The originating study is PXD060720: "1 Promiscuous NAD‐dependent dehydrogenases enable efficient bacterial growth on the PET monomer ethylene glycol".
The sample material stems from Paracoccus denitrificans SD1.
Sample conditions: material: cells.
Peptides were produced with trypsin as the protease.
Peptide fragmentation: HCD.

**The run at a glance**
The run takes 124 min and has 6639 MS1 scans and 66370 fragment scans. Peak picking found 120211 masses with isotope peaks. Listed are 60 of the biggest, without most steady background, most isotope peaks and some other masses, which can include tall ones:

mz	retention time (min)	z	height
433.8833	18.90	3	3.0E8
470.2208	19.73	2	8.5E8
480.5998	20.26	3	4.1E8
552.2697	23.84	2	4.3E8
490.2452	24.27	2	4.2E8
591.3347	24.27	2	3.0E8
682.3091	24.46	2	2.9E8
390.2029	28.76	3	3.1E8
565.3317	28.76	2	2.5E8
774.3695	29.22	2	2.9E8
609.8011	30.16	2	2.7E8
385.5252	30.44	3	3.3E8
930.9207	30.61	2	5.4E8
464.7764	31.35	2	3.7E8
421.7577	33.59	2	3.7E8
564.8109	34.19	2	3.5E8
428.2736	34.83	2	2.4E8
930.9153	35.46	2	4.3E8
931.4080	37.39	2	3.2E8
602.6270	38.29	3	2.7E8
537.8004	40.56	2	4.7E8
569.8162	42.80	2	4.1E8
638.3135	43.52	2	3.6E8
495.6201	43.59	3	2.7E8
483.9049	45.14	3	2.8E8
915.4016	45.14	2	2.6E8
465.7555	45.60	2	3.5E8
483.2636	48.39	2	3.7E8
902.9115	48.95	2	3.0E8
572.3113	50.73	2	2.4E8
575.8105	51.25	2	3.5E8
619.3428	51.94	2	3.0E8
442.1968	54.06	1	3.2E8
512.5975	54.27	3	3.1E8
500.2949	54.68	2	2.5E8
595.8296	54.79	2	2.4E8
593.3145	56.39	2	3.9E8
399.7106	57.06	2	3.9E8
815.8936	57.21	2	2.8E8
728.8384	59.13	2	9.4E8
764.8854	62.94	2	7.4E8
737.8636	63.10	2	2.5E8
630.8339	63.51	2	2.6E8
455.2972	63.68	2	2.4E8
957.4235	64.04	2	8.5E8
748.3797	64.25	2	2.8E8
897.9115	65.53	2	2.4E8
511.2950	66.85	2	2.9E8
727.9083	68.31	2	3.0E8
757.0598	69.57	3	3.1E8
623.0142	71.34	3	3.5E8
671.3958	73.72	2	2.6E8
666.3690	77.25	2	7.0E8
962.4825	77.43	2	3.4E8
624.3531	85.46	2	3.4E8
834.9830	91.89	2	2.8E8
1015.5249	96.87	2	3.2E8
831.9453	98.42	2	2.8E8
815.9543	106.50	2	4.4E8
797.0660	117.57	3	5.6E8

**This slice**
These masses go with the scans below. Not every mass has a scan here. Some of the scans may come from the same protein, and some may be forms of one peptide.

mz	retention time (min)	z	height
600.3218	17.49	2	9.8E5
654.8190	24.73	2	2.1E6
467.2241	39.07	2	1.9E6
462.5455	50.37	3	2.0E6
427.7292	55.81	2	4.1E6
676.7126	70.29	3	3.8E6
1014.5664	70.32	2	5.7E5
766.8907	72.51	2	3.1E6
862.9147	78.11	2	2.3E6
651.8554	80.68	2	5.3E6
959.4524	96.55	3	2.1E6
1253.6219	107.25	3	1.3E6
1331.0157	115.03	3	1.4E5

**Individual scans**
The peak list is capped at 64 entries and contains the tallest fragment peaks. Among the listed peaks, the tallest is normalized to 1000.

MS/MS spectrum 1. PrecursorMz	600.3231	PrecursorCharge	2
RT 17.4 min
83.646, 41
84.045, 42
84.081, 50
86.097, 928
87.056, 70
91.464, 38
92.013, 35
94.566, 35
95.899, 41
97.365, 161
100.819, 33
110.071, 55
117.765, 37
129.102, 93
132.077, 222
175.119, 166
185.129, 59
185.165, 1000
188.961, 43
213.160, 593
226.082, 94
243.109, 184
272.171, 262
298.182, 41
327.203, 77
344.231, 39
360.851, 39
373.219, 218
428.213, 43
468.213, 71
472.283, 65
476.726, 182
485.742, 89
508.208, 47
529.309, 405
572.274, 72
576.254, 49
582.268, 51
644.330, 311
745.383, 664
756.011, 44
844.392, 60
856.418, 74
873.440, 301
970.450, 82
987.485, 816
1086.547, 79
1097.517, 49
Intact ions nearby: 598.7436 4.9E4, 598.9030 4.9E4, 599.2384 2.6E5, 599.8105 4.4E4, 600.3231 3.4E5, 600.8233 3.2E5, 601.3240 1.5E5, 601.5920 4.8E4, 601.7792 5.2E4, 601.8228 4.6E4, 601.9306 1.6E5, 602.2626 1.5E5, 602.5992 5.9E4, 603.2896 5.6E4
Proposed sequence: IVNQTN[+0.9840]GVTPR
Confidence: 0.99
Protein: Alpha-1,4 glucan phosphorylase (Pden_4429, A1BAE9)
Peak labels: 175.119 y1, 272.171 y2, 373.219 y3, 472.283 y4, 529.309 y5, 644.330 y6, 745.383 y7, 873.440 y8, 987.485 y9, 1086.547 y10, 213.160 b2, 327.203 b3, 856.418 y8-NH3, 970.450 y9-NH3, 185.165 a2, 243.109 internal-NQ, 84.045 Q-NH3 immonium, 86.097 L/I immonium, 87.056 N immonium

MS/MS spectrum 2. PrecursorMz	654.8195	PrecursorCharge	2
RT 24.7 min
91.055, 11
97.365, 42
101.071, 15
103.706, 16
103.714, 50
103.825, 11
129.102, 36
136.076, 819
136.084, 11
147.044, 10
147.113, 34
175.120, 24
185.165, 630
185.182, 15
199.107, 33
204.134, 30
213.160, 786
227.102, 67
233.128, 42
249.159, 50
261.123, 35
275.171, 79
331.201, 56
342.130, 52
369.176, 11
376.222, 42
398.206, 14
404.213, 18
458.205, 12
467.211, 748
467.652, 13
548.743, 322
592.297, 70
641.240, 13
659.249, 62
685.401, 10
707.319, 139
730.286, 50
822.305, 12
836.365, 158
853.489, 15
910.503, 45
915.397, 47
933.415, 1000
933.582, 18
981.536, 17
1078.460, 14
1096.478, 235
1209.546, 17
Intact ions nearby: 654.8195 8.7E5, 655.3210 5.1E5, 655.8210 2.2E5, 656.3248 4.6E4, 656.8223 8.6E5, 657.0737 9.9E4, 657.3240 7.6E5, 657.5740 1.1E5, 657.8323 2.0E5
Proposed sequence: VLYPEDSTEAGK
Confidence: 0.99
Protein: Alpha-1,4 glucan phosphorylase (Pden_4429, A1BAE9)
Peak labels: 147.113 y1, 204.134 y2, 275.171 y3, 404.213 y4, 592.297 y6, 707.319 y7, 836.365 y8, 933.415 y9, 467.211 y9++, 1096.478 y10, 548.743 y10++, 213.160 b2, 376.222 b3, 129.102 y1-H2O, 915.397 y9-H2O, 458.205 y9-H2O++, 1078.460 y10-H2O, 185.165 a2, 199.107 internal-PE-CO, 227.102 internal-PE, 233.128 internal-YP-CO, 261.123 internal-YP, 342.130 internal-PED, 659.249 internal-PEDSTE, 136.076 Y immonium

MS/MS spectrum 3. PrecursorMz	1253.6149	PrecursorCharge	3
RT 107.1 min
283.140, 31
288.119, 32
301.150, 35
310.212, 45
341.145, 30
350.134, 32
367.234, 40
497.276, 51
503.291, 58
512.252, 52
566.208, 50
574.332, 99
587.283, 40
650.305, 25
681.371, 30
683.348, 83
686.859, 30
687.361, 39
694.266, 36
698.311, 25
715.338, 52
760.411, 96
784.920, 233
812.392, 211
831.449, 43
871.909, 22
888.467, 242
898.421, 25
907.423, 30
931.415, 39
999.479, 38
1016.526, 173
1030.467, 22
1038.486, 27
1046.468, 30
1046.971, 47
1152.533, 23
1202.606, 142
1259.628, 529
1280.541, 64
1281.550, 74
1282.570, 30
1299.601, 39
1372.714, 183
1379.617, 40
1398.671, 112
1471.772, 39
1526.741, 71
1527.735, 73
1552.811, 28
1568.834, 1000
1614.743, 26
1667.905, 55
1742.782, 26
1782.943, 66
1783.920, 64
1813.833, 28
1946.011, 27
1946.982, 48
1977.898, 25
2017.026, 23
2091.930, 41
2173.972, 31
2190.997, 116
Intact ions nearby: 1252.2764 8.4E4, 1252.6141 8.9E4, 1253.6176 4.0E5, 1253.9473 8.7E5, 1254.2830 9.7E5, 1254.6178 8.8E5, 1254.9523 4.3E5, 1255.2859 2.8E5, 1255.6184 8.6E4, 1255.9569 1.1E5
Proposed sequence: DGKPVWEPENFVQSEAYDVPVIGWQGAWANTLR
Confidence: 0.99
Protein: Alpha-1,4 glucan phosphorylase (Pden_4429, A1BAE9)
Peak labels: 503.291 y4, 574.332 y5, 760.411 y6, 831.449 y7, 888.467 y8, 1016.526 y9, 1202.606 y10, 1259.628 y11, 1372.714 y12, 686.859 y12++, 1471.772 y13, 1568.834 y14, 784.920 y14++, 1667.905 y15, 1782.943 y16, 2017.026 y18, 301.150 b3, 497.276 b5, 683.348 b6, 812.392 b7, 1038.486 b9, 1152.533 b10, 1299.601 b11, 650.305 b11++, 1398.671 b12, 1526.741 b13, 871.909 b15++, 1813.833 b16, 907.423 b16++, 2091.930 b18, 1046.468 b18++, 2190.997 b19, 283.140 b3-H2O, 1282.570 b11-NH3, 898.421 b16-H2O++, 2173.972 b19-NH3, 288.119 internal-SEA, 310.212 internal-PVI, 341.145 internal-PEN, 350.134 internal-AYD, 367.234 internal-PVIG, 512.252 internal-PVWE, 587.283 internal-PENFV, 681.371 internal-PVIGWQ, 715.338 internal-PENFVQ, 687.361 y12++ 13C, 1046.971 b18++ 13C, 1527.735 b13 13C

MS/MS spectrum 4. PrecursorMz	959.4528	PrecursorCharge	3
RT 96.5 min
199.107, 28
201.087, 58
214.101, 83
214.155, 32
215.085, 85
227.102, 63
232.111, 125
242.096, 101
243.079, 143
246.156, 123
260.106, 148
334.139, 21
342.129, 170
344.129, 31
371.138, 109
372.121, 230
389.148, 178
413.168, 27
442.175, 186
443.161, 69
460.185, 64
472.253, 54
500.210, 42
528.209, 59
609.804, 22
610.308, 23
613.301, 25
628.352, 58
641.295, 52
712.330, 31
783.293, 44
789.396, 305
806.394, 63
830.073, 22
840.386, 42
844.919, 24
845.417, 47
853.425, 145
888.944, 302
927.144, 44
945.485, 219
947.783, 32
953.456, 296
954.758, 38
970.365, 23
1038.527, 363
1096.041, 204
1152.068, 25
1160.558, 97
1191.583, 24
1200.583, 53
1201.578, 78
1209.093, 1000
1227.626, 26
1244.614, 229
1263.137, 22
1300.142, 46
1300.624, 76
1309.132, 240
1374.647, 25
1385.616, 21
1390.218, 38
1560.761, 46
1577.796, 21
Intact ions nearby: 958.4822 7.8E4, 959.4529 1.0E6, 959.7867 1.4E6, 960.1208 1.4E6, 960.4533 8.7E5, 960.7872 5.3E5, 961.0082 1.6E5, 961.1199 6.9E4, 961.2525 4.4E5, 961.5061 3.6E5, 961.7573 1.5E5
Proposed sequence: QMEAPEDWLAQPYVWQFERPEAR
Confidence: 0.99
Protein: Alpha-1,4 glucan phosphorylase (Pden_4429, A1BAE9)
Peak labels: 246.156 y2, 472.253 y4, 628.352 y5, 609.804 y9++, 1577.796 y12, 789.396 y12++, 853.425 y13++, 888.944 y14++, 945.485 y15++, 1038.527 y16++, 1096.041 y17++, 1160.558 y18++, 1209.093 y19++, 1244.614 y20++, 830.073 y20+++, 1309.132 y21++, 1374.647 y22++, 260.106 b2, 389.148 b3, 460.185 b4, 1200.583 y9-H2O, 1201.578 y9-NH3, 1560.761 y12-NH3, 844.919 y13-NH3++, 242.096 b2-H2O, 243.079 b2-NH3, 371.138 b3-H2O, 372.121 b3-NH3, 442.175 b4-H2O, 443.161 b4-NH3, 783.293 b7-H2O, 970.365 b8-NH3, 232.111 a2, 953.456 p-H2O+++, 199.107 internal-PE-CO, 201.087 internal-EA, 227.102 internal-PE, 342.129 internal-PED, 413.168 internal-APED, 528.209 internal-PEDW, 641.295 internal-PEDWL, 712.330 internal-PEDWLA, 610.308 y9++ 13C, 845.417 y13-NH3++ 13C

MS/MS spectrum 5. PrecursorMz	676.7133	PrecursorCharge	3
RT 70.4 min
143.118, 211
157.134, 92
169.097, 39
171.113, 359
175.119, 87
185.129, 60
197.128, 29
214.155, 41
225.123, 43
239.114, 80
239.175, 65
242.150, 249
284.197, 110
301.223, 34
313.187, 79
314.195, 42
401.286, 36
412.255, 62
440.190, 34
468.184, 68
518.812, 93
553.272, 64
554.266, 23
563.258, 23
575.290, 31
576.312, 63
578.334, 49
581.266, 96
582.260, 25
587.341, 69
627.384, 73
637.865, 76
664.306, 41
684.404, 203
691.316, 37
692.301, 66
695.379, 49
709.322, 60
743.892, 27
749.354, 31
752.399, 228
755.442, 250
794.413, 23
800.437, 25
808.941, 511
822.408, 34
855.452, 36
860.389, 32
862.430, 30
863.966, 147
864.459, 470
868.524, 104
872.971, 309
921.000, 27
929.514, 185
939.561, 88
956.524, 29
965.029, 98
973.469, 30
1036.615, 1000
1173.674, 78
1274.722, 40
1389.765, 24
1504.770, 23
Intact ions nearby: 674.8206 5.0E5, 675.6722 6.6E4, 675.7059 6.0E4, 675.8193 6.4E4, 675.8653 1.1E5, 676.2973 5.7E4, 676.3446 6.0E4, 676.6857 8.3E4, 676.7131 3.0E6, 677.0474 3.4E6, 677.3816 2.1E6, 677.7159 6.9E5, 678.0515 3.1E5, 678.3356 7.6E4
Proposed sequence: VAIQLNDTHPAIAGPELLR
Confidence: 0.99
Protein: Alpha-1,4 glucan phosphorylase (Pden_4429, A1BAE9)
Peak labels: 175.119 y1, 401.286 y3, 627.384 y5, 314.195 y5++, 684.404 y6, 755.442 y7, 868.524 y8, 939.561 y9, 1036.615 y10, 518.812 y10++, 1173.674 y11, 587.341 y11++, 1274.722 y12, 637.865 y12++, 695.379 y13++, 752.399 y14++, 808.941 y15++, 872.971 y16++, 929.514 y17++, 965.029 y18++, 171.113 b2, 284.197 b3, 412.255 b4, 855.452 b8, 578.334 y11-H2O++, 743.892 y14-NH3++, 863.966 y16-H2O++, 864.459 y16-NH3++, 921.000 y17-NH3++, 956.524 y18-NH3++, 143.118 a2, 157.134 internal-AI-CO, 169.097 internal-PA, 185.129 internal-AI, 214.155 internal-IQ-CO, 239.114 internal-TH, 242.150 internal-IQ, 313.187 internal-AIQ, 468.184 internal-NDTH

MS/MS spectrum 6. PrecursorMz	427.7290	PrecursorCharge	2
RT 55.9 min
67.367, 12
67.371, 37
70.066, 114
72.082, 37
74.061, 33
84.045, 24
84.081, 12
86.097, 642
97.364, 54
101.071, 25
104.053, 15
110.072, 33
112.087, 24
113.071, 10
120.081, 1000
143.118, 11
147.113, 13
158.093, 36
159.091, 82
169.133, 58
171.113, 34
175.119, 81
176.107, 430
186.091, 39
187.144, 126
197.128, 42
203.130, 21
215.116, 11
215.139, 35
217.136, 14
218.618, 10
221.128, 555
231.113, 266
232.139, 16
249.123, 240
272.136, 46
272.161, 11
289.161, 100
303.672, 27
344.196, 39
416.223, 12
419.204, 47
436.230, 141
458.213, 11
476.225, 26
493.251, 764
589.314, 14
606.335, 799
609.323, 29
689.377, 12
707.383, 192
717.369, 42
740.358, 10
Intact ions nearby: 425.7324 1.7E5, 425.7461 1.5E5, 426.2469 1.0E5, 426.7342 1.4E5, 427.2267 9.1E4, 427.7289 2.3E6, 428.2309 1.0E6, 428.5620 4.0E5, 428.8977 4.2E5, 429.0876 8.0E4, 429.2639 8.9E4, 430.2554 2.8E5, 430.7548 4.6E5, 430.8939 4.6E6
Proposed sequence: FTLGFGGR
Confidence: 0.99
Protein: Alpha-1,4 glucan phosphorylase (Pden_4429, A1BAE9)
Peak labels: 175.119 y1, 232.139 y2, 289.161 y3, 436.230 y4, 218.618 y4++, 493.251 y5, 606.335 y6, 303.672 y6++, 707.383 y7, 249.123 b2, 158.093 y1-NH3, 215.116 y2-NH3, 272.136 y3-NH3, 419.204 y4-NH3, 476.225 y5-NH3, 589.314 y6-NH3, 689.377 y7-H2O, 231.113 b2-H2O, 344.196 b3-H2O, 221.128 a2, 143.118 internal-LG-CO, 171.113 internal-LG, 187.144 internal-TL-CO, 197.128 internal-TL-H2O, 215.139 internal-TL, 272.161 internal-TLG, 74.061 T immonium, 86.097 L/I immonium, 112.087 R-NH3 immonium, 120.081 F immonium

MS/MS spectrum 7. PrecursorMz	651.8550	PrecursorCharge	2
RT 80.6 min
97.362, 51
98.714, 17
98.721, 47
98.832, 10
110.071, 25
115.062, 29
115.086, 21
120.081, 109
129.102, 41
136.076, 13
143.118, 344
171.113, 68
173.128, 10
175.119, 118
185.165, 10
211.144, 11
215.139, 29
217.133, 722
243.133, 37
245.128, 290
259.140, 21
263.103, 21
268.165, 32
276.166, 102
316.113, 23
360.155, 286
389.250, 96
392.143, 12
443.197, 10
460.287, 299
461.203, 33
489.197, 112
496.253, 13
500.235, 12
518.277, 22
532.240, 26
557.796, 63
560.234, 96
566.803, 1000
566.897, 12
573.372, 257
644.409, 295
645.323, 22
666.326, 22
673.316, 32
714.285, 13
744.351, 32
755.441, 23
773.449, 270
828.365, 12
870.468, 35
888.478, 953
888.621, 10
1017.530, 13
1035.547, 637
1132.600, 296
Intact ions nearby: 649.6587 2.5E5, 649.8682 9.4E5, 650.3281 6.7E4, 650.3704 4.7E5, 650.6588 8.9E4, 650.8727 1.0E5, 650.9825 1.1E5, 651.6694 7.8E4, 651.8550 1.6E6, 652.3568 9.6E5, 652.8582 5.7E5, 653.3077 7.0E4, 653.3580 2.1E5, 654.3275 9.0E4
Proposed sequence: GLPFDEALAITR
Confidence: 0.99
Protein: Alpha-1,4 glucan phosphorylase (Pden_4429, A1BAE9)
Peak labels: 175.119 y1, 276.166 y2, 389.250 y3, 460.287 y4, 573.372 y5, 644.409 y6, 773.449 y7, 888.478 y8, 1035.547 y9, 518.277 y9++, 1132.600 y10, 566.803 y10++, 171.113 b2, 268.165 b3, 259.140 y2-NH3, 755.441 y7-H2O, 870.468 y8-H2O, 1017.530 y9-H2O, 557.796 y10-H2O++, 143.118 a2, 211.144 internal-LP, 215.139 internal-IT, 217.133 internal-PF-CO, 245.128 internal-PF, 263.103 internal-FD, 316.113 internal-DEA, 360.155 internal-PFD, 392.143 internal-FDE, 489.197 internal-PFDE, 560.234 internal-PFDEA, 673.316 internal-PFDEAL, 120.081 F immonium

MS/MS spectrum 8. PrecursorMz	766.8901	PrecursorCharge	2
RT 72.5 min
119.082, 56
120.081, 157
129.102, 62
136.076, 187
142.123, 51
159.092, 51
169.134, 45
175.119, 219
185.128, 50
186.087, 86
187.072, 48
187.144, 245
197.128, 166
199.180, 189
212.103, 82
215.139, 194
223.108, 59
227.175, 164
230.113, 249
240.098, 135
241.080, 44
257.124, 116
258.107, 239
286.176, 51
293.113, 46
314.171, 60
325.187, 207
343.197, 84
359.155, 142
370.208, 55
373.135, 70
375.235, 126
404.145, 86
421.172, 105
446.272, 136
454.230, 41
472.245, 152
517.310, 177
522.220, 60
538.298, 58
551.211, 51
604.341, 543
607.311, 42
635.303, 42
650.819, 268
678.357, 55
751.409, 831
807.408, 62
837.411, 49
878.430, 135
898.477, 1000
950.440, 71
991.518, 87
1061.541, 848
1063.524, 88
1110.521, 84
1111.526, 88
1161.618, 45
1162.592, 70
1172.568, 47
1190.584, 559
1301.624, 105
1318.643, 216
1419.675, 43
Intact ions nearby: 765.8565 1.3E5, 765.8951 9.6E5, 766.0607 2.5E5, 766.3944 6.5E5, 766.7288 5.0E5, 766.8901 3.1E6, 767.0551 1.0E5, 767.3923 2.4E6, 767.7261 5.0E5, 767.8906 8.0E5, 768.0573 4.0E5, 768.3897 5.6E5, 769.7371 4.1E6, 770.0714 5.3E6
Proposed sequence: LTQEYFFSAASIR
Confidence: 0.99
Protein: Alpha-1,4 glucan phosphorylase (Pden_4429, A1BAE9)
Peak labels: 175.119 y1, 375.235 y3, 446.272 y4, 517.310 y5, 604.341 y6, 751.409 y7, 898.477 y8, 1061.541 y9, 1190.584 y10, 1318.643 y11, 215.139 b2, 343.197 b3, 472.245 b4, 635.303 b5, 1172.568 y10-H2O, 1301.624 y11-NH3, 650.819 y11-H2O++, 197.128 b2-H2O, 325.187 b3-H2O, 454.230 b4-H2O, 187.144 a2, 607.311 a5, 212.103 internal-TQ-H2O, 230.113 internal-TQ, 293.113 internal-EY, 359.155 internal-TQE, 421.172 internal-QEY, 522.220 internal-TQEY, 120.081 F immonium, 136.076 Y immonium
Likely co-fragmented peptide: DAADVAIAEGFAVER, charge 2, m/z 767.38; its peaks: 187.072 b2, 258.107 b3, 373.135 b4, 678.357 y6, 991.518 y9

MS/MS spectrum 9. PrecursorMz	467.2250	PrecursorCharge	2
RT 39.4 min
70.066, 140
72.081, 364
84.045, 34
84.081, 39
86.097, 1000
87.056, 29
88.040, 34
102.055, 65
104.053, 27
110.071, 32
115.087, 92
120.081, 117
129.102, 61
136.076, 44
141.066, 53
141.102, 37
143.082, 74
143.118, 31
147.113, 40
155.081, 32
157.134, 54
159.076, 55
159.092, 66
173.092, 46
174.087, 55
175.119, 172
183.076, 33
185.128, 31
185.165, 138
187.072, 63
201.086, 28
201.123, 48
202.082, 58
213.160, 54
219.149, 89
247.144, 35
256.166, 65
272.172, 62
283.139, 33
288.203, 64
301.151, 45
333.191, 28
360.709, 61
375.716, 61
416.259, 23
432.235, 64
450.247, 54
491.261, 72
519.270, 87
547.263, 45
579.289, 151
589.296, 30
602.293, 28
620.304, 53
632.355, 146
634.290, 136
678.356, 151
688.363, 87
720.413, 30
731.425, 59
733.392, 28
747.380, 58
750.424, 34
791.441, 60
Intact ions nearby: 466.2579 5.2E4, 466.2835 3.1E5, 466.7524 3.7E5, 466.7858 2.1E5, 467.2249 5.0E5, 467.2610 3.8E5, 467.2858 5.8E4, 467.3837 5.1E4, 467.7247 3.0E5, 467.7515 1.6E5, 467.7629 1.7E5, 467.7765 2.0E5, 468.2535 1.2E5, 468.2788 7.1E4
Proposed sequence: ADLSDWAR
Confidence: 0.99
Protein: Alpha-1,4 glucan phosphorylase (Pden_4429, A1BAE9)
Peak labels: 175.119 y1, 432.235 y3, 547.263 y4, 634.290 y5, 747.380 y6, 187.072 b2, 159.076 a2, 86.097 L/I immonium, 88.040 D immonium, 159.092 W immonium
Likely co-fragmented peptide: AALVEFQR, charge 2, m/z 467.26; its peaks: 143.082 b2, 256.166 b3, 450.247 y3, 579.289 y4, 678.356 y5, 791.441 y6

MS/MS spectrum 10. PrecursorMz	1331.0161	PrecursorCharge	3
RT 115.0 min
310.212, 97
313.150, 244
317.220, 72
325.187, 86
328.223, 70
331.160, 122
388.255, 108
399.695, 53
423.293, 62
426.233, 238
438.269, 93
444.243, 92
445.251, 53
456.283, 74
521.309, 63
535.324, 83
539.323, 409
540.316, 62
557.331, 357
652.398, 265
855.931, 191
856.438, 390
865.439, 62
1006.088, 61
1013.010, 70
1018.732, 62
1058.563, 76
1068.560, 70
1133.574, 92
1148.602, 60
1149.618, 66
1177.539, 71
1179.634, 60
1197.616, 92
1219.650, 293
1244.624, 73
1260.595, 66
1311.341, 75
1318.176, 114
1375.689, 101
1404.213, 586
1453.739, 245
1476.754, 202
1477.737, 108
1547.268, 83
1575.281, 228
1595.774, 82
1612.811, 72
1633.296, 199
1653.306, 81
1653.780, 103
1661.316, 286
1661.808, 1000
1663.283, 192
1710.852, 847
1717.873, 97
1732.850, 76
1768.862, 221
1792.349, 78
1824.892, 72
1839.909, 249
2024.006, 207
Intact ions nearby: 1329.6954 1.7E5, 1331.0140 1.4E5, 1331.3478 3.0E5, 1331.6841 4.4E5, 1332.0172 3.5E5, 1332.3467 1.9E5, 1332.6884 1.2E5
Proposed sequence: LITQTIGDGWVGDLEQLQALEPHAADAGWLEQFAAVK
Confidence: 0.99
Protein: Alpha-1,4 glucan phosphorylase (Pden_4429, A1BAE9)
Peak labels: 317.220 y3, 388.255 y4, 535.324 y5, 1148.602 y10, 1219.650 y11, 1476.754 y14, 1710.852 y16, 855.931 y16++, 1839.909 y17, 2024.006 y19, 1318.176 y24++, 1375.689 y25++, 1404.213 y26++, 1453.739 y27++, 1575.281 y29++, 1661.316 y31++, 1717.873 y32++, 328.223 b3, 456.283 b4, 557.331 b5, 1595.774 y15-H2O, 310.212 b3-H2O, 438.269 b4-H2O, 539.323 b5-H2O, 652.398 b6-H2O, 313.150 internal-TQT-H2O, 331.160 internal-TQT, 444.243 internal-ITQT, 856.438 y16++ 13C, 1661.808 y31++ 13C

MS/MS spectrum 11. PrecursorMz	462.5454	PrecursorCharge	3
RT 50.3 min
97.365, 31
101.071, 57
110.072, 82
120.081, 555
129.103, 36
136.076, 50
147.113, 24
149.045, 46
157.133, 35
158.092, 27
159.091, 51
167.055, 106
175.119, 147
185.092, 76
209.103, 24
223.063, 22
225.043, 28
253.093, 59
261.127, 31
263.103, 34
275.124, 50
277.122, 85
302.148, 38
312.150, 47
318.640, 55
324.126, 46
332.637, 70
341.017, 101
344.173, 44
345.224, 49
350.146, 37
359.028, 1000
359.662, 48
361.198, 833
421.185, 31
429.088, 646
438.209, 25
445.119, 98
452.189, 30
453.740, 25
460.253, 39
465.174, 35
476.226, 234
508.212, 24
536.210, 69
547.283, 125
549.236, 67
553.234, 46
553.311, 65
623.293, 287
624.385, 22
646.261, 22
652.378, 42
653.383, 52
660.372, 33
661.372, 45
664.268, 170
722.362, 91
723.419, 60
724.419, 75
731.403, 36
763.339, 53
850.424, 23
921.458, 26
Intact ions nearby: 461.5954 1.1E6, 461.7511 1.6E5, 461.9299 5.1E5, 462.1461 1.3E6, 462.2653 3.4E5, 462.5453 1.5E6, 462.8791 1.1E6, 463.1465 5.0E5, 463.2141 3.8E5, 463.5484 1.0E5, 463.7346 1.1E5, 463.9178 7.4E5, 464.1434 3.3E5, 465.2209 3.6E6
Proposed sequence: DPDHAQVFDWR
Confidence: 0.99
Protein: Alpha-1,4 glucan phosphorylase (Pden_4429, A1BAE9)
Peak labels: 175.119 y1, 361.198 y2, 476.226 y3, 623.293 y4, 312.150 y4++, 722.362 y5, 850.424 y6, 921.458 y7, 465.174 b4, 536.210 b5, 664.268 b6, 332.637 b6++, 763.339 b7, 158.092 y1-NH3, 344.173 y2-NH3, 646.261 b6-H2O, 324.126 b6-NH3++, 185.092 a2, 508.212 a5, 209.103 internal-HA, 253.093 internal-DH, 263.103 internal-FD, 350.146 internal-PDH, 421.185 internal-PDHA, 452.189 internal-DHAQ, 101.071 Q immonium, 110.072 H immonium, 120.081 F immonium, 159.091 W immonium

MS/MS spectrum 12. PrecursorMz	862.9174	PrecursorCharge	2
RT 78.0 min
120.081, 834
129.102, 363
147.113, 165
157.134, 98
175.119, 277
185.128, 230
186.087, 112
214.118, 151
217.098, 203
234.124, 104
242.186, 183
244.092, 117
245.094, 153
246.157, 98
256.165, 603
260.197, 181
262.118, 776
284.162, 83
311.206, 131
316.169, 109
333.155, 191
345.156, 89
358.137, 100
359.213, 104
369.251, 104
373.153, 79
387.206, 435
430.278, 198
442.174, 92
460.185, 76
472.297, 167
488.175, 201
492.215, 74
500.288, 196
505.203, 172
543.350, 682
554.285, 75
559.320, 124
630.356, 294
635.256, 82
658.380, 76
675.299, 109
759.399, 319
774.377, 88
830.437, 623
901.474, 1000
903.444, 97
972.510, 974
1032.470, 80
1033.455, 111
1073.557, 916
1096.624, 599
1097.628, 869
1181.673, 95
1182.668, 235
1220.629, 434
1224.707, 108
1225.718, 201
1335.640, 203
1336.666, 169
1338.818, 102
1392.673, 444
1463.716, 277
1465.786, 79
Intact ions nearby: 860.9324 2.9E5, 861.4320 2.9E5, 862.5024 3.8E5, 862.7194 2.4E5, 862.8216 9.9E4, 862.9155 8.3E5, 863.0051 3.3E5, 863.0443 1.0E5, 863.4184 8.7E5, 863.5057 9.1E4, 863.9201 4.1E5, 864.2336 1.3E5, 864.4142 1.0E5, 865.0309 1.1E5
Proposed sequence: FNAGDFTAAAEAEALAR
Confidence: 0.99
Protein: Alpha-1,4 glucan phosphorylase (Pden_4429, A1BAE9)
Peak labels: 175.119 y1, 246.157 y2, 430.278 y4, 559.320 y5, 630.356 y6, 759.399 y7, 830.437 y8, 901.474 y9, 972.510 y10, 1073.557 y11, 1220.629 y12, 1392.673 y14, 1463.716 y15, 262.118 b2, 333.155 b3, 505.203 b5, 245.094 b2-NH3, 373.153 b4-NH3, 488.175 b5-NH3, 234.124 a2, 186.087 internal-NA, 214.118 internal-AAA, 244.092 internal-AGD, 358.137 internal-NAGD, 120.081 F immonium
Likely co-fragmented peptide: ALAMLKPVLEDPSVLK, charge 2, m/z 862.51; its peaks: 147.113 y1, 185.128 b2, 256.165 b3, 260.197 y2, 387.206 b4, 500.288 b5, 543.350 y5, 658.380 y6, 1096.624 y10

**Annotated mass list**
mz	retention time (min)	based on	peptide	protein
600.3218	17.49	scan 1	IVNQTN[+0.9840]GVTPR	Alpha-1,4 glucan phosphorylase (A1BAE9)
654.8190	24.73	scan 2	VLYPEDSTEAGK	Alpha-1,4 glucan phosphorylase (A1BAE9)
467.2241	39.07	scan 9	ADLSDWAR	Alpha-1,4 glucan phosphorylase (A1BAE9)
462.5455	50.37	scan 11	DPDHAQVFDWR	Alpha-1,4 glucan phosphorylase (A1BAE9)
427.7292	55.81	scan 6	FTLGFGGR	Alpha-1,4 glucan phosphorylase (A1BAE9)
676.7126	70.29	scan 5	VAIQLNDTHPAIAGPELLR	Alpha-1,4 glucan phosphorylase (A1BAE9)
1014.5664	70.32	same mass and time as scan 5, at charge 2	VAIQLNDTHPAIAGPELLR	Alpha-1,4 glucan phosphorylase (A1BAE9)
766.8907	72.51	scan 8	LTQEYFFSAASIR	Alpha-1,4 glucan phosphorylase (A1BAE9)
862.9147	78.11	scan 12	FNAGDFTAAAEAEALAR	Alpha-1,4 glucan phosphorylase (A1BAE9)
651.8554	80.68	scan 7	GLPFDEALAITR	Alpha-1,4 glucan phosphorylase (A1BAE9)
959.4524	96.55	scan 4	QMEAPEDWLAQPYVWQFERPEAR	Alpha-1,4 glucan phosphorylase (A1BAE9)
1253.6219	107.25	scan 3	DGKPVWEPENFVQSEAYDVPVIGWQGAWANTLR	Alpha-1,4 glucan phosphorylase (A1BAE9)
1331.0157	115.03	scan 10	LITQTIGDGWVGDLEQLQALEPHAADAGWLEQFAAVK	Alpha-1,4 glucan phosphorylase (A1BAE9)

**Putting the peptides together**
- Scans 1, 2, 3, 4, 5, 6, 7, 8, 9, 10, 11 and 12: 12 peptides of Alpha-1,4 glucan phosphorylase (Pden_4429, A1BAE9). These scans cover residues 26-36, 159-189, 194-226, 241-257, 262-273, 277-289, 309-327, 334-345, 443-453, 466-502 and 507-514 of its 798 residues.